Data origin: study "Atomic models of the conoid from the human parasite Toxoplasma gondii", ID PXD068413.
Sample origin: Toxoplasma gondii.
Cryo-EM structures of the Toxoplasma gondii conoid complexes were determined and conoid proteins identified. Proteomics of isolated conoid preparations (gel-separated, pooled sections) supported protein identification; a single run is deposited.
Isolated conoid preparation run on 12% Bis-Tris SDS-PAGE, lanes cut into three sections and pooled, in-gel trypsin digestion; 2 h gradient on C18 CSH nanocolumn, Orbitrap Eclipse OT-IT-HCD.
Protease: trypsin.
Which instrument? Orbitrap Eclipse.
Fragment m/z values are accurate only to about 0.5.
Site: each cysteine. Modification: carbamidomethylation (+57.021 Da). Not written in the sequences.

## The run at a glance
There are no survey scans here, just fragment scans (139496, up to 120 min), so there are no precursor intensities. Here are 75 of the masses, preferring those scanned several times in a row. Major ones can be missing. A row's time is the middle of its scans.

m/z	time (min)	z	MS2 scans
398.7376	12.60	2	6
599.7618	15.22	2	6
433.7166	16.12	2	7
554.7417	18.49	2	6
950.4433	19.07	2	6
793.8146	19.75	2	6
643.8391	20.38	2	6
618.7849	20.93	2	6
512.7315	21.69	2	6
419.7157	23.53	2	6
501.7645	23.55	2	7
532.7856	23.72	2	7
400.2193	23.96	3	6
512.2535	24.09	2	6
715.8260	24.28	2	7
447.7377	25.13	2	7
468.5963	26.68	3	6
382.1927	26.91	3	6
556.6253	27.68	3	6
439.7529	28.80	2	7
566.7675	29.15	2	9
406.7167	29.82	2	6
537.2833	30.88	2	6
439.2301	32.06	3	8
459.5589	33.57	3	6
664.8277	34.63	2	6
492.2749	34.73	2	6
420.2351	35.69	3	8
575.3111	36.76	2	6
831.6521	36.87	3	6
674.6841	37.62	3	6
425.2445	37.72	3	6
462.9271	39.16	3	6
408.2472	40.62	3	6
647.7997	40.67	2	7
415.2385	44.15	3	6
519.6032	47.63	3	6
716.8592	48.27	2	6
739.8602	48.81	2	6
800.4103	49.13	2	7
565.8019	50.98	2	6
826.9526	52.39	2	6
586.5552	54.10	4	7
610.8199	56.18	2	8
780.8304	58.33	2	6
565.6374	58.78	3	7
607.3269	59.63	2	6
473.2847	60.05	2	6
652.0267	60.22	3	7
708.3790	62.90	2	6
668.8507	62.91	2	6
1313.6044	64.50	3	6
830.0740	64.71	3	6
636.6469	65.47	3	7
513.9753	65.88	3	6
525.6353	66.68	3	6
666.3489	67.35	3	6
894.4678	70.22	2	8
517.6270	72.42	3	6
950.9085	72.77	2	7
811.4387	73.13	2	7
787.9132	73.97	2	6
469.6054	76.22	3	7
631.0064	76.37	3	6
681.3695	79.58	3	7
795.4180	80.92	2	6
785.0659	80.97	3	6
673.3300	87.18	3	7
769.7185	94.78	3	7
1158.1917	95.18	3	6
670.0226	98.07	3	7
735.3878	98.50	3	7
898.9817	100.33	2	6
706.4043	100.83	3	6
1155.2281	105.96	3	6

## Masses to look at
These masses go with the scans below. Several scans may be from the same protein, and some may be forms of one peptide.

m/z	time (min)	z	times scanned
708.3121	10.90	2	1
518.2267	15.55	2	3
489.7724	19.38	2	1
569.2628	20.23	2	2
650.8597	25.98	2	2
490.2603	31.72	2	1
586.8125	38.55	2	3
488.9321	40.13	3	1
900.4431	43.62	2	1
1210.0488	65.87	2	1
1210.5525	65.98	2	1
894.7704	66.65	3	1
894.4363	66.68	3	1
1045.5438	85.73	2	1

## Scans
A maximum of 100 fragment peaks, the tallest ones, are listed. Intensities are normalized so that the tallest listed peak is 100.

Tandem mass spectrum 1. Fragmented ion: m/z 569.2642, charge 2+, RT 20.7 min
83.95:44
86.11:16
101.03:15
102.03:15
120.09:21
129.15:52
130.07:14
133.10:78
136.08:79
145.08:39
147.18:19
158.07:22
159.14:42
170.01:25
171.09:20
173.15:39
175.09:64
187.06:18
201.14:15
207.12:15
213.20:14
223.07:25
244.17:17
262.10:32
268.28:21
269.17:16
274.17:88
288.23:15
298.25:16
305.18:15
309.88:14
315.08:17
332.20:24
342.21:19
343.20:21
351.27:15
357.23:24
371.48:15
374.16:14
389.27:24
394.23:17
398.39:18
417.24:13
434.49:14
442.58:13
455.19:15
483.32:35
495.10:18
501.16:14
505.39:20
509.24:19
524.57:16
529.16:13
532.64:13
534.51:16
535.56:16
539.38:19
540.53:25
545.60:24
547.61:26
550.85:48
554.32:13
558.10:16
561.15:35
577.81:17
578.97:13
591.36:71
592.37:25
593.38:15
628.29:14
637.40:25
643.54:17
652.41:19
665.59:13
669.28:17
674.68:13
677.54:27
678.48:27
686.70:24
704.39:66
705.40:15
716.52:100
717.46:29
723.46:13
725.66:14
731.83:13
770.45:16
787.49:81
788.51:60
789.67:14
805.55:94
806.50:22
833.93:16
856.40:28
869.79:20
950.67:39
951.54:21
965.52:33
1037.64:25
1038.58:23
Sequence: TACTLSDDVR 99%
Peak identities: immonium L/I (86.11) | a(2) (145.08) | b(2) (173.15) | y(1) (175.09) | y(2) (274.17) | a(3) (305.18) | b(3)-18 (315.08) | y(3) (389.27) | y(8)^2+ (483.32) | y(5) (591.36) | y(5) isotope (592.37) | y(6) (704.39) | y(6) isotope (705.40) | y(7) (805.55) | y(7) isotope (806.50) | y(8) (965.52)

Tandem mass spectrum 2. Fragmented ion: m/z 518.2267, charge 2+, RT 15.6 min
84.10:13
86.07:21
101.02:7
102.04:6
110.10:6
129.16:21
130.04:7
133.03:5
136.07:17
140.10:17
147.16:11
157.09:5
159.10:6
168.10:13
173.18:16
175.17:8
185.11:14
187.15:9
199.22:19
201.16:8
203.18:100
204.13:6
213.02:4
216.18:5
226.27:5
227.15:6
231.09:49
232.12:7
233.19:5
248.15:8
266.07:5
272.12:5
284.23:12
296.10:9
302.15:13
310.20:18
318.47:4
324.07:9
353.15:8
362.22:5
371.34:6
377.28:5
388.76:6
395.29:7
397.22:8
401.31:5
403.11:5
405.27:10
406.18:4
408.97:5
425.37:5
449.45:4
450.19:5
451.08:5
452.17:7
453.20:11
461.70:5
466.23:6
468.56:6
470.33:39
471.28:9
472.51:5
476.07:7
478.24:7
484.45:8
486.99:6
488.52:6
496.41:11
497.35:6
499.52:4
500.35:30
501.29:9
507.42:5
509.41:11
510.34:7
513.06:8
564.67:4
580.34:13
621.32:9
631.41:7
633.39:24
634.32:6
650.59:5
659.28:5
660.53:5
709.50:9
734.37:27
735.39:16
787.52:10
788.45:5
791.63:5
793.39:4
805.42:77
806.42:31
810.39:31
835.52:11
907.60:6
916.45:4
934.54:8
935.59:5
Sequence: TEATYCYK 99%
Peak identities: y(1)-18 (129.16) | immonium Y (136.07) | y(1) (147.16) | a(2) (203.18) | b(2) (231.09) | b(3)-18 (284.23) | b(3) (302.15) | y(2) (310.20) | y(3)-17 (453.20) | y(3) (470.33) | y(3) isotope (471.28) | p-18^2+ (509.41) | y(4) (633.39) | y(4) isotope (634.32) | y(5) (734.37) | y(5) isotope (735.39) | y(6) (805.42) | y(6) isotope (806.42) | y(7)-18 (916.45) | y(7) (934.54) | y(7) isotope (935.59)

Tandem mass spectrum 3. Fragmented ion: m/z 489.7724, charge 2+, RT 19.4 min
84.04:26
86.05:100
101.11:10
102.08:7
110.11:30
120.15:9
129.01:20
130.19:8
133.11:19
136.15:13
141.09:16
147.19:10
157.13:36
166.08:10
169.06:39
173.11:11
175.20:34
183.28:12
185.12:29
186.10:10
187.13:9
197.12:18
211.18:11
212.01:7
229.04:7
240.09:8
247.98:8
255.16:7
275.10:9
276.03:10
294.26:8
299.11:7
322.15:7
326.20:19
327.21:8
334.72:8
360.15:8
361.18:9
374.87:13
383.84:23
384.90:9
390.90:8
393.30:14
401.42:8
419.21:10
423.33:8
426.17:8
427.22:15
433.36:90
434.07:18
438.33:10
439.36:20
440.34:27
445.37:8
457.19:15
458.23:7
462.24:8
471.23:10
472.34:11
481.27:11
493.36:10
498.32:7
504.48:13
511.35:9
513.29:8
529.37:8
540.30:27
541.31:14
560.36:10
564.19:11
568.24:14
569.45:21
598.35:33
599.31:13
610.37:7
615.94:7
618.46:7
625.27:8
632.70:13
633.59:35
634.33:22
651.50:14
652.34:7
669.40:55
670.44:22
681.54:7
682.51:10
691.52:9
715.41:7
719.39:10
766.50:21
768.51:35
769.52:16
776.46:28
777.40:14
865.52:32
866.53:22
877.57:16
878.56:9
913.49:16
Sequence: IPVELHDR 98%
Peak identities: immonium H (110.11) | y(1)-18 (157.13) | y(1) (175.20) | a(2) (183.28) | b(2) (211.18) | y(3) (427.22) | y(7)^2+ (433.36) | b(4) (439.36) | y(4) (540.30) | y(5) (669.40) | y(5) isotope (670.44) | y(6) (768.51) | y(6) isotope (769.52) | y(7) (865.52) | y(7) isotope (866.53)

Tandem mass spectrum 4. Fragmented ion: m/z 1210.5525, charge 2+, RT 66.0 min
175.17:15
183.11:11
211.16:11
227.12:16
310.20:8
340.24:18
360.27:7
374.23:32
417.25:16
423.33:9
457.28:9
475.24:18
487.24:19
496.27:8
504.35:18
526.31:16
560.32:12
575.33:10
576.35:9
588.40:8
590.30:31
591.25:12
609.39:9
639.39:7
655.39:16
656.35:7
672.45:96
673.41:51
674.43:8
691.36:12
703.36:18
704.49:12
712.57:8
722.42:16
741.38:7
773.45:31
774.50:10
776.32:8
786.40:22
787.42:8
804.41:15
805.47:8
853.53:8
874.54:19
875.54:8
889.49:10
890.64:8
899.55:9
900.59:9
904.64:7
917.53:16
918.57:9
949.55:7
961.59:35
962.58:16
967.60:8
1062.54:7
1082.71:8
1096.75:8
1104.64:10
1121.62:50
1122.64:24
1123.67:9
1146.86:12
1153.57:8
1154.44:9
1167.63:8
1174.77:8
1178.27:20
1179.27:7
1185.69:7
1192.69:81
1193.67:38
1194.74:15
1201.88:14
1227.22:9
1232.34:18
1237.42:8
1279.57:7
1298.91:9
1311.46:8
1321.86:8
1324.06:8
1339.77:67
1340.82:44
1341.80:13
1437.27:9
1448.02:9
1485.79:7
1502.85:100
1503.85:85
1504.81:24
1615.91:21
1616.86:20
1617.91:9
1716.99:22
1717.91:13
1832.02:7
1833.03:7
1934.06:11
Sequence: LPEM(ox)TDTIYFACSTTPASGANR isolated at M+1 99%
Peak identities: y(1) (175.17) | a(2) (183.11) | b(2) (211.16) | b(3) (340.24) | y(3) (360.27) | y(4) (417.25) | b(4) (487.24) | y(5) (504.35) | a(5) (560.32) | y(6) (575.33) | b(5) (588.40) | y(7)-17 (655.39) | y(7)-17 isotope (656.35) | y(7) (672.45) | y(7) isotope (673.41) | b(6) (703.36) | y(8) (773.45) | y(8) isotope (774.50) | b(7)-18 (786.40) | b(7)-18 isotope (787.42) | b(7) (804.41) | b(7) isotope (805.47) | y(9) (874.54) | y(9) isotope (875.54) | a(8) (889.49) | b(8)-18 (899.55) | b(8) (917.53) | b(8) isotope (918.57) | y(10) (961.59) | y(10) isotope (962.58) | b(9)-18 (1062.54) | y(11) (1121.62) | y(11) isotope (1122.64) | y(21)^2+ (1153.57) | y(12) (1192.69) | y(12) isotope (1193.67) | y(13)-18 (1321.86) | y(13) (1339.77) | y(13) isotope (1340.82) | y(14)-17 (1485.79) | y(14) (1502.85) | y(14) isotope (1503.85) | y(15) (1615.91) | y(15) isotope (1616.86) | y(16) (1716.99) | y(16) isotope (1717.91) | y(17) (1832.02) | y(17) isotope (1833.03)

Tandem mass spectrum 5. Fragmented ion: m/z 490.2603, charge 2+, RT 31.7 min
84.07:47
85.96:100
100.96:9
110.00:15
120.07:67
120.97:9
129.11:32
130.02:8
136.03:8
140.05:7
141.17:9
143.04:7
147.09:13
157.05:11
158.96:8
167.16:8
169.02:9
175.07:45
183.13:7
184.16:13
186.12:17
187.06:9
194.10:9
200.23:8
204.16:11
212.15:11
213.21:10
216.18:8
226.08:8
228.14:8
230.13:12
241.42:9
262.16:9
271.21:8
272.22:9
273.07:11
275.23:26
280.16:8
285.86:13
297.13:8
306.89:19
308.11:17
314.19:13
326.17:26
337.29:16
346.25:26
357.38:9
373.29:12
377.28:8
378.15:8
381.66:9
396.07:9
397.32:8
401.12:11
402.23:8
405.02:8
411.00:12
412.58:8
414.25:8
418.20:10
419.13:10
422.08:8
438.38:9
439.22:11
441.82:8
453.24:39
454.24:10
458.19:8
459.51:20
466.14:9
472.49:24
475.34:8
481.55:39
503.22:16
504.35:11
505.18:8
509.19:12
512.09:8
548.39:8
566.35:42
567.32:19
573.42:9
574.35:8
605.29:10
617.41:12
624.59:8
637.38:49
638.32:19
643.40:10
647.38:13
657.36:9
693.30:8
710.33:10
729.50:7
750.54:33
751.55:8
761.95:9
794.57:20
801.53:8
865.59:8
Sequence: unidentified

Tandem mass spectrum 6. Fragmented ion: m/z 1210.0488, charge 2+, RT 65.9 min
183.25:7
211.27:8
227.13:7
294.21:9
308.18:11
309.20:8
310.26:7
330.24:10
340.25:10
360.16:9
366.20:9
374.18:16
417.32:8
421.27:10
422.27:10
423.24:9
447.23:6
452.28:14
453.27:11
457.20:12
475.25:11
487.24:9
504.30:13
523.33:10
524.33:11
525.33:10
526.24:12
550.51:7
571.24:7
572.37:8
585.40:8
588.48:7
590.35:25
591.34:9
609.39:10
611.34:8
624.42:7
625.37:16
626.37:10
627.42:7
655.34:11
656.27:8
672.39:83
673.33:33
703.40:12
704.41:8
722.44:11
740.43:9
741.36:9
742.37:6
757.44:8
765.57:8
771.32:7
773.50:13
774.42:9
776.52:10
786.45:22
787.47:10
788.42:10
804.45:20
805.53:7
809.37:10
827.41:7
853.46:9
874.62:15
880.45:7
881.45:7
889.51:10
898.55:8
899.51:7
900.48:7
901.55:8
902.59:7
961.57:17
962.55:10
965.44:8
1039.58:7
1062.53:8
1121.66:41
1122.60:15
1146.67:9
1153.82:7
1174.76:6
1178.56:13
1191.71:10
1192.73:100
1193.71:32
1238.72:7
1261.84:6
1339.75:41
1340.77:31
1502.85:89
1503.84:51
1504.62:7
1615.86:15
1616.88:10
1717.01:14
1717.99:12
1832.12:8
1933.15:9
Sequence: LPEM(ox)TDTIYFACSTTPASGANR 99%
Peak identities: a(2) (183.25) | b(2) (211.27) | b(3) (340.25) | y(3) (360.16) | y(4) (417.32) | b(4) (487.24) | y(5) (504.30) | b(5) (588.48) | y(7)-17 (655.34) | y(7) (672.39) | y(7) isotope (673.33) | b(6) (703.40) | y(8) (773.50) | a(7) (776.52) | b(7)-18 (786.45) | b(7)-18 isotope (787.47) | b(7) (804.45) | b(7) isotope (805.53) | y(9) (874.62) | a(8) (889.51) | y(10) (961.57) | y(10) isotope (962.55) | b(9)-18 (1062.53) | y(11) (1121.66) | y(11) isotope (1122.60) | y(21)^2+ (1153.82) | y(12)-18 (1174.76) | y(12) (1192.73) | y(12) isotope (1193.71) | y(13) (1339.75) | y(13) isotope (1340.77) | y(14) (1502.85) | y(14) isotope (1503.84) | y(15) (1615.86) | y(15) isotope (1616.88) | y(16) (1717.01) | y(16) isotope (1717.99) | y(17) (1832.12) | y(18) (1933.15)

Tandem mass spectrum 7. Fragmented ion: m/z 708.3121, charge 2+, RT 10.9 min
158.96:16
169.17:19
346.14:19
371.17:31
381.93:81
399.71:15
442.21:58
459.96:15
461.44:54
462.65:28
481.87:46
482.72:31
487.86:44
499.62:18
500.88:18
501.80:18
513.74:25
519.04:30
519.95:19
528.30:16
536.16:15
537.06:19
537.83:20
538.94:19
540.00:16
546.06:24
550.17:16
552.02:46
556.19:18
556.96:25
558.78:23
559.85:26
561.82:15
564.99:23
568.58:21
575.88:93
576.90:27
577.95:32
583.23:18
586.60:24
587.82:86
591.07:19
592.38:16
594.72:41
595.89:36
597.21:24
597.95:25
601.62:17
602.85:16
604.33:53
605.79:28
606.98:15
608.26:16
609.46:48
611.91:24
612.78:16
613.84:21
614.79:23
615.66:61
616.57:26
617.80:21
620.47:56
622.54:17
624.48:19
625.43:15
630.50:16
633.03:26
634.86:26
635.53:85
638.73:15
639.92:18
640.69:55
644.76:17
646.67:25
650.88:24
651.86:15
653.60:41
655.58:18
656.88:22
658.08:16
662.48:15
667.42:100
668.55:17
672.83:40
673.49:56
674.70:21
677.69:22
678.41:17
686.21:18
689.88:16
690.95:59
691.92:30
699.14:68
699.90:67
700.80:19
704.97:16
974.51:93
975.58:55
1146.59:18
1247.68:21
Sequence: APTGDPSQNSDGNR 99%
Peak identities: b(2) (169.17) | y(3) (346.14) | b(5) (442.21) | y(4) (461.44) | y(9)^2+ (487.86) | b(7)-18 (608.26) | y(12)^2+ (624.48) | y(6) (662.48) | y(13)^2+ (672.83) | p-18^2+ (699.14) | y(9) (974.51) | y(9) isotope (975.58) | y(11) (1146.59) | y(12) (1247.68)

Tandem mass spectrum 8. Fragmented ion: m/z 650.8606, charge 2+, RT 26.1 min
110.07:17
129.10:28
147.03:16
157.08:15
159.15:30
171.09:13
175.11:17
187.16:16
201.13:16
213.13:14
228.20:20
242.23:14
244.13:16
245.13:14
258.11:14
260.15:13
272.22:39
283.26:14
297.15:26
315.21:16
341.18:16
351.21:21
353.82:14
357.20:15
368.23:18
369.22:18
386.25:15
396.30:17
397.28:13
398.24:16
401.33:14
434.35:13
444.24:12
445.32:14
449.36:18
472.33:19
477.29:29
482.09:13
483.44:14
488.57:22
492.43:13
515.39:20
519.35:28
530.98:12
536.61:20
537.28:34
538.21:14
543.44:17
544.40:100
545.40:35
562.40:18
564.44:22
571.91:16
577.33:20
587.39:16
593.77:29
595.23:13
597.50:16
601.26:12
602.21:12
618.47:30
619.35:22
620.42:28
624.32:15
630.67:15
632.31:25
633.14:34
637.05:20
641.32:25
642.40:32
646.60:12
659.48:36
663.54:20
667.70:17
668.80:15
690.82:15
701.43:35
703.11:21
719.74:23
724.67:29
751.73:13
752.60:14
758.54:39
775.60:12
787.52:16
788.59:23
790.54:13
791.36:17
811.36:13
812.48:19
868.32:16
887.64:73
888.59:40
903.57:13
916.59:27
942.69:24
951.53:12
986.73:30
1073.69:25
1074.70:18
Sequence: GGISVEVDPATKK 99%
Peak identities: b(3) (228.20) | b(4)-18 (297.15) | b(4) (315.21) | b(5)-18 (396.30) | y(10)^2+ (537.28) | b(6) (543.44) | y(5) (544.40) | y(5) isotope (545.40) | y(6) (659.48) | y(7) (758.54) | y(8) (887.64) | y(8) isotope (888.59) | y(9) (986.73) | y(10) (1073.69) | y(10) isotope (1074.70)

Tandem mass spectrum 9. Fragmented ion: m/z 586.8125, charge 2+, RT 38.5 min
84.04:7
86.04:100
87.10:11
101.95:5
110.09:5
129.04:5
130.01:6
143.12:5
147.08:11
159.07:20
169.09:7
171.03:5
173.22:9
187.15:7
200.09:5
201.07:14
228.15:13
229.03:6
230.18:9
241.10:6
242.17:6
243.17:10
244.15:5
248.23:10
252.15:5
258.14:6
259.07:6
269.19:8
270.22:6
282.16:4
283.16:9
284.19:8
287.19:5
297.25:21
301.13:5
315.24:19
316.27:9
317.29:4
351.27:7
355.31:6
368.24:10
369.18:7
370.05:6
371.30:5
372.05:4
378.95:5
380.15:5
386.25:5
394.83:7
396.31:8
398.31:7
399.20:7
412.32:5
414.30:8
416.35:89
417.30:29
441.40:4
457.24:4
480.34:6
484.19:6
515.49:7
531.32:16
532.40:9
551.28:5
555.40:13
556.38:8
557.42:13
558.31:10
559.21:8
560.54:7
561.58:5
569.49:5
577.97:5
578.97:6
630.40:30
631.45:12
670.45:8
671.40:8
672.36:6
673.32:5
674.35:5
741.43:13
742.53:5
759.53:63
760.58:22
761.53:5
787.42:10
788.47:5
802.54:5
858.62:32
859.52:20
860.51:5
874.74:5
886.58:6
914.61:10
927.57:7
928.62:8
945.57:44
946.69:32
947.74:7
Compared with scan 8, the neutral mass is about 128.10 Da lighter. The peaks in common include scan 8's b(3) and b(4). Shifted by that mass: that scan's y(5) to 416.35 (y(4) here), y(6) to 531.32 (y(5) here), y(7) to 630.40 (y(6) here), y(8) to 759.53 (y(7) here), y(9) to 858.62 (y(8) here).
Sequence: GGISVEVDPATK 99%
Peak identities: immonium L/I (86.04) | y(1) (147.08) | b(3) (228.15) | y(2)-18 (230.18) | y(2) (248.23) | a(4) (287.19) | b(4)-18 (297.25) | b(4) (315.24) | a(5) (386.25) | b(5)-18 (396.31) | y(4)-18 (398.31) | b(5) (414.30) | y(4) (416.35) | y(4) isotope (417.30) | y(5) (531.32) | y(6) (630.40) | y(6) isotope (631.45) | y(7)-18 (741.43) | y(7)-18 isotope (742.53) | y(7) (759.53) | y(7) isotope (760.58) | y(8) (858.62) | y(8) isotope (859.52) | y(9)-18 (927.57) | y(9) (945.57) | y(9) isotope (946.69)

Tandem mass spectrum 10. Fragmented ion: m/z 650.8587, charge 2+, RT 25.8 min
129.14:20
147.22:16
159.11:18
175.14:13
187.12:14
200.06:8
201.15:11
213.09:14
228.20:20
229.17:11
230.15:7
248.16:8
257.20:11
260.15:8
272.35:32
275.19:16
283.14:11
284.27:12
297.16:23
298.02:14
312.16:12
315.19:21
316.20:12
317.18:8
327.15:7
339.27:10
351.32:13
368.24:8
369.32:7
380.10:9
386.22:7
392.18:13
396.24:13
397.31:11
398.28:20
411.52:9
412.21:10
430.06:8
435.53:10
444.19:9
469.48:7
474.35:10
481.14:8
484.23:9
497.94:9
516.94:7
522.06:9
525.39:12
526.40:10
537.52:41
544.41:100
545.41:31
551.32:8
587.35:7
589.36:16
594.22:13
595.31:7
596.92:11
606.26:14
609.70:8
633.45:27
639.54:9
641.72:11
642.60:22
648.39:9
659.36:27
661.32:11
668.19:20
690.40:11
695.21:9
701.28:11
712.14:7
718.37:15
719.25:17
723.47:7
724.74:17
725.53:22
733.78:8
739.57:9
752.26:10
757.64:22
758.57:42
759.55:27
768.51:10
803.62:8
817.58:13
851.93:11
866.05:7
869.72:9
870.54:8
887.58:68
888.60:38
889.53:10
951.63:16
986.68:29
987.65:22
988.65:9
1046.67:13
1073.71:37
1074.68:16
The same precursor as scan 8 and at about the same time. The peaks in common include that scan's b(4), y(5), y(6), y(7), y(8), y(9), y(10) and y(10)^2+.
Sequence: GGISVEVDPATKK 99%
Peak identities: y(1) (147.22) | b(3) (228.20) | y(2) (275.19) | b(4)-18 (297.16) | b(4) (315.19) | a(5) (386.22) | b(5)-18 (396.24) | b(6)-18 (525.39) | y(10)^2+ (537.52) | y(5) (544.41) | y(5) isotope (545.41) | y(6) (659.36) | y(7) (758.57) | y(8) (887.58) | y(8) isotope (888.60) | y(9) (986.68) | y(9) isotope (987.65) | y(10) (1073.71) | y(10) isotope (1074.68)

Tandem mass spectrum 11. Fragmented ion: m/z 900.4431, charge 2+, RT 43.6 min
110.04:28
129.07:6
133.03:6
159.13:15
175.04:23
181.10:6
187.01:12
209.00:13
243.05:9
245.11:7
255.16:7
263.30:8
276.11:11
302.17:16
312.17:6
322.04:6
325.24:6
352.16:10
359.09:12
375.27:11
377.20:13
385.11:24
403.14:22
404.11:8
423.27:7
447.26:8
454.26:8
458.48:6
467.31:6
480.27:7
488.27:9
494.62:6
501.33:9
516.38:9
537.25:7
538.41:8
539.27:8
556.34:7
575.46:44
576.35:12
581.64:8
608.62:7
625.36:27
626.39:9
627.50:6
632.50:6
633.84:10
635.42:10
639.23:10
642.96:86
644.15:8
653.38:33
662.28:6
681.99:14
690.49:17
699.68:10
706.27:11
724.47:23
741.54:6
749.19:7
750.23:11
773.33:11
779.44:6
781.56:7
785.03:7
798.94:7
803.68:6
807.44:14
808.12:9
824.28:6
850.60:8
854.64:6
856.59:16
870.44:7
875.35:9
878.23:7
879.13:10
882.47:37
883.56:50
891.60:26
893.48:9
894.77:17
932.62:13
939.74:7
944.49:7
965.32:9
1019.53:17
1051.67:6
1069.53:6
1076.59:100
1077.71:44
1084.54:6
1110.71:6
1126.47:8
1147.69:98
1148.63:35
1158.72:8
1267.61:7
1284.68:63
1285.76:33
Sequence: SVDTLHAGSELDAETVR 99%
Peak identities: immonium H (110.04) | a(2) (159.13) | y(1) (175.04) | b(2) (187.01) | b(3) (302.17) | y(3) (375.27) | b(4)-18 (385.11) | b(4) (403.14) | b(4) isotope (404.11) | a(5) (488.27) | b(5) (516.38) | y(5) (575.46) | y(5) isotope (576.35) | a(6) (625.36) | b(6)-18 (635.42) | y(12)^2+ (642.96) | b(6) (653.38) | y(6) (690.49) | y(13)^2+ (699.68) | b(7)-18 (706.27) | b(7) (724.47) | y(14)^2+ (750.23) | b(8) (781.56) | y(15)^2+ (807.44) | b(9)-18 (850.60) | p-18^2+ (891.60) | y(8) (932.62) | y(9) (1019.53) | y(10) (1076.59) | y(10) isotope (1077.71) | b(11) (1110.71) | y(11) (1147.69) | y(11) isotope (1148.63) | y(12)-17 (1267.61) | y(12) (1284.68) | y(12) isotope (1285.76)

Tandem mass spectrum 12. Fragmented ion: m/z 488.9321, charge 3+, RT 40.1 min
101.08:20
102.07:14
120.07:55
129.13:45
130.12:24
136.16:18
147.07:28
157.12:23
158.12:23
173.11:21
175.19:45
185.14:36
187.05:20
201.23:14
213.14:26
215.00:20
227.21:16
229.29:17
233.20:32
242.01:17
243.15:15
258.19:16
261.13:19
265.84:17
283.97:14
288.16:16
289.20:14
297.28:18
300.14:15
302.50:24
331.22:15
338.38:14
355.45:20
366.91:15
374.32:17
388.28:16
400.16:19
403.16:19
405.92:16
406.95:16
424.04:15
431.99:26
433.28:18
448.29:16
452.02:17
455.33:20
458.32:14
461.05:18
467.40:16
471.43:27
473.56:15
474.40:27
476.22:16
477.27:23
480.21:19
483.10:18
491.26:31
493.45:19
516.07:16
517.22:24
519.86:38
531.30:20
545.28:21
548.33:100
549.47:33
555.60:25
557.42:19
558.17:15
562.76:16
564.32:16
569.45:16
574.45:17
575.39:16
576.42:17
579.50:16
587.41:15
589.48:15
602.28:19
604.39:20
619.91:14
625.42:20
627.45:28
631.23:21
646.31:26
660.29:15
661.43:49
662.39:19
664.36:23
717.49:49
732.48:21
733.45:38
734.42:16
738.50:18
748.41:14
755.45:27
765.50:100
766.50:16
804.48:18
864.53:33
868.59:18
Sequence: KISFQEALGNTTR 99%
Peak identities: immonium F (120.07) | y(1)-18 (157.12) | y(1) (175.19) | y(2)-18 (258.19) | y(6)^2+ (331.22) | y(7)^2+ (366.91) | b(4)-18 (458.32) | y(4) (491.26) | y(5)-17 (531.30) | y(5) (548.33) | y(5) isotope (549.47) | b(5)-17 (587.41) | b(5) (604.39) | y(6) (661.43) | y(6) isotope (662.39) | y(7) (732.48) | b(6) (733.45) | b(6) isotope (734.42) | b(7) (804.48)

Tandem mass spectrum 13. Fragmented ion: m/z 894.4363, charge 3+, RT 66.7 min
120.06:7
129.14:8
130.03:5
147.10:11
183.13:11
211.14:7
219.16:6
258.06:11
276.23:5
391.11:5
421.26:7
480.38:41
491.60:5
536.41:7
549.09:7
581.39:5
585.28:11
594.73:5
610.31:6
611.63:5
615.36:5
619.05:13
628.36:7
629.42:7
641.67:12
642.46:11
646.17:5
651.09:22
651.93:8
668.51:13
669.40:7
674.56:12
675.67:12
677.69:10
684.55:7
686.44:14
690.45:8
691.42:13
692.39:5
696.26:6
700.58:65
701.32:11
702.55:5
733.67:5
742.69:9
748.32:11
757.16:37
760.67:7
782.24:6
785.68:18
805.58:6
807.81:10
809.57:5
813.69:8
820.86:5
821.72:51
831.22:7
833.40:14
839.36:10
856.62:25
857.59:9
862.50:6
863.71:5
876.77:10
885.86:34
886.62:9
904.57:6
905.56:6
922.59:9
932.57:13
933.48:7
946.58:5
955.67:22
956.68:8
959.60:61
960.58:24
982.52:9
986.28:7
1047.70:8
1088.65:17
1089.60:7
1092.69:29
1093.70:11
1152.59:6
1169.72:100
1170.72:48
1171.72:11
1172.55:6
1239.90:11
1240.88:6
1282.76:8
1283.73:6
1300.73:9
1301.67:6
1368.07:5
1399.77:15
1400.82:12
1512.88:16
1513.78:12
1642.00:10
Sequence: KVSFSCGTDM(ox)GNVLPLPGDNNTITK 99%
Peak identities: immonium F (120.06) | y(1)-18 (129.14) | y(1) (147.10) | y(9)^2+ (480.38) | b(12)^2+ (651.09) | y(6) (690.45) | b(13)^2+ (700.58) | b(14)^2+ (757.16) | y(8) (862.50) | y(9) (959.60) | y(9) isotope (960.58) | b(9) (982.52) | y(11) (1169.72) | y(11) isotope (1170.72) | y(12) (1282.76) | y(12) isotope (1283.73) | b(12) (1300.73) | b(12) isotope (1301.67) | b(13) (1399.77) | b(13) isotope (1400.82) | b(14) (1512.88) | b(14) isotope (1513.78)

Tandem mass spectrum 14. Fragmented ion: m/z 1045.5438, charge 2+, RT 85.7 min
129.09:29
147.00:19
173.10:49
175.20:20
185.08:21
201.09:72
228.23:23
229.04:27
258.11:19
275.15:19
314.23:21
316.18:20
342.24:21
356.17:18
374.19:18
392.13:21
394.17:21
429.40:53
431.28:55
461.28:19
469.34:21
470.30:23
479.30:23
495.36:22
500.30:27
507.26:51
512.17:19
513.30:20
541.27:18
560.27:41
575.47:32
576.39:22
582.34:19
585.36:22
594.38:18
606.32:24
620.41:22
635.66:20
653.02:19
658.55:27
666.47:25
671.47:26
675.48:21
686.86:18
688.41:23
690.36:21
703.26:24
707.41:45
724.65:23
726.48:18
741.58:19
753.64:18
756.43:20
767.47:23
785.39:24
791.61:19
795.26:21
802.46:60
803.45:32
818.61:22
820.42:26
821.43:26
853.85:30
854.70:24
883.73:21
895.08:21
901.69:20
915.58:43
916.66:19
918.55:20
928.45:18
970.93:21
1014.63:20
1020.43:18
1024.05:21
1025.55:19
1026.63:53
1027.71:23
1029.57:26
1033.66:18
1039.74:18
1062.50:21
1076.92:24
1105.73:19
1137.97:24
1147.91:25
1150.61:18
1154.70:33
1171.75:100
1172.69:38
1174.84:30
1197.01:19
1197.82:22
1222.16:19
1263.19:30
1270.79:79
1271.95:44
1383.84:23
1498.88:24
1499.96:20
Sequence: SLLDYDIVQQINQEGVQK 99%
Peak identities: y(1)-18 (129.09) | y(1) (147.00) | a(2) (173.10) | b(2) (201.09) | y(2)-17 (258.11) | y(2) (275.15) | b(3) (314.23) | y(3) (374.19) | b(4) (429.40) | y(4) (431.28) | y(5) (560.27) | y(6)-17 (671.47) | y(6) (688.41) | b(6) (707.41) | y(7)-17 (785.39) | y(7) (802.46) | y(7) isotope (803.45) | b(7) (820.42) | y(8) (915.58) | y(8) isotope (916.66) | y(9)-18 (1025.55) | b(9)-18 (1029.57) | y(10) (1171.75) | y(10) isotope (1172.69) | y(11) (1270.79) | y(11) isotope (1271.95) | y(12) (1383.84) | y(13) (1498.88) | y(13) isotope (1499.96)

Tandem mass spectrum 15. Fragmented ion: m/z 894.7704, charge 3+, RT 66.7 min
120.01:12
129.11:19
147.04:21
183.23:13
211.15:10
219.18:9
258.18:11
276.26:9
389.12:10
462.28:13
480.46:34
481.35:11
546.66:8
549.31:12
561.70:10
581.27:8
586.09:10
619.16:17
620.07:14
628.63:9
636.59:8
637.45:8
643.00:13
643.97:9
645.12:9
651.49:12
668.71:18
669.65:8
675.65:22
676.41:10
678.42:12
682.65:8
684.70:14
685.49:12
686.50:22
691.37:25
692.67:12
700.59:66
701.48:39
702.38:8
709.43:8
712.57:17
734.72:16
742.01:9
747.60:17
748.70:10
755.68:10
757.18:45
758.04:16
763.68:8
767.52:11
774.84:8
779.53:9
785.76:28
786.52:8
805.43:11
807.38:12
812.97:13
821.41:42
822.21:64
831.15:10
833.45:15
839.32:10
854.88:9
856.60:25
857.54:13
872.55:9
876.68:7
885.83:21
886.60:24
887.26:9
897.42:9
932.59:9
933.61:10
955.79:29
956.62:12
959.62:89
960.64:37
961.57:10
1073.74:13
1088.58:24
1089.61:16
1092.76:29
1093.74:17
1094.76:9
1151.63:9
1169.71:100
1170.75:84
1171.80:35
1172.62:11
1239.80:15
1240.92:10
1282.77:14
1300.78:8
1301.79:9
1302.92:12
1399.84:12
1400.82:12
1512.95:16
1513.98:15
Sequence: KVSFSCGTDM(ox)GNVLPLPGDNNTITK isolated at M+1 90%
Peak identities: immonium F (120.01) | y(1)-18 (129.11) | y(1) (147.04) | b(2)-17 (211.15) | y(4) or b(4) (462.28) | y(9)^2+ (480.46) | b(5) (549.31) | y(13)-18^2+ (682.65) | b(13)^2+ (700.59) | b(6) (709.43) | b(14)^2+ (757.18) | y(7) (805.43) | y(9) (959.62) | y(9) isotope (960.64) | y(11)-18 (1151.63) | y(11) (1169.71) | y(11) isotope (1170.75) | y(12) (1282.77) | b(12) (1300.78) | b(13) (1399.84) | b(13) isotope (1400.82)

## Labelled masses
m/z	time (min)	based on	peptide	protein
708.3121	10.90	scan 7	APTGDPSQNSDGNR	SRS52A
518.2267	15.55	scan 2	TEATYCYK	SRS52A
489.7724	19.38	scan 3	IPVELHDR	Beta'-coat protein (S8GEA9)
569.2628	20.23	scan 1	TACTLSDDVR	Transmembrane protein (S8F388)
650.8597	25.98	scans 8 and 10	GGISVEVDPATKK	SRS52A
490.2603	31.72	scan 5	no label	-
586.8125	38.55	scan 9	GGISVEVDPATK	SRS52A
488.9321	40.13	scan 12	KISFQEALGNTTR	Transmembrane protein (S8F388)
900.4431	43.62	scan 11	SVDTLHAGSELDAETVR	Transmembrane protein (S8F388)
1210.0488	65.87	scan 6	LPEM(ox)TDTIYFACSTTPASGANR	SRS52A
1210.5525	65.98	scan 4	LPEM(ox)TDTIYFACSTTPASGANR isolated at M+1	SRS52A
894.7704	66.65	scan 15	KVSFSCGTDM(ox)GNVLPLPGDNNTITK isolated at M+1	SRS52A
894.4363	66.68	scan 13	KVSFSCGTDM(ox)GNVLPLPGDNNTITK	SRS52A
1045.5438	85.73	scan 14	SLLDYDIVQQINQEGVQK	Beta'-coat protein (S8GEA9)

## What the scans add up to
- Scans 1, 11 and 12: 3 peptides of Transmembrane protein (TGME49_289380, S8F388). These scans cover residues 364-376, 507-523 and 777-786 of its 921 residues.
- Scans 2, 4, 6, 7, 8, 9, 10, 13 and 15: 6 peptides of SAG-related sequence SRS52A (SRS52A, A0A125YJA5). These scans cover residues 52-88, 133-168 and 263-270 of its 329 residues.
- Scans 3 and 14: 2 peptides of Beta'-coat protein (TGME49_235020, S8GEA9). These scans cover residues 667-674 and 909-926 of its 1256 residues.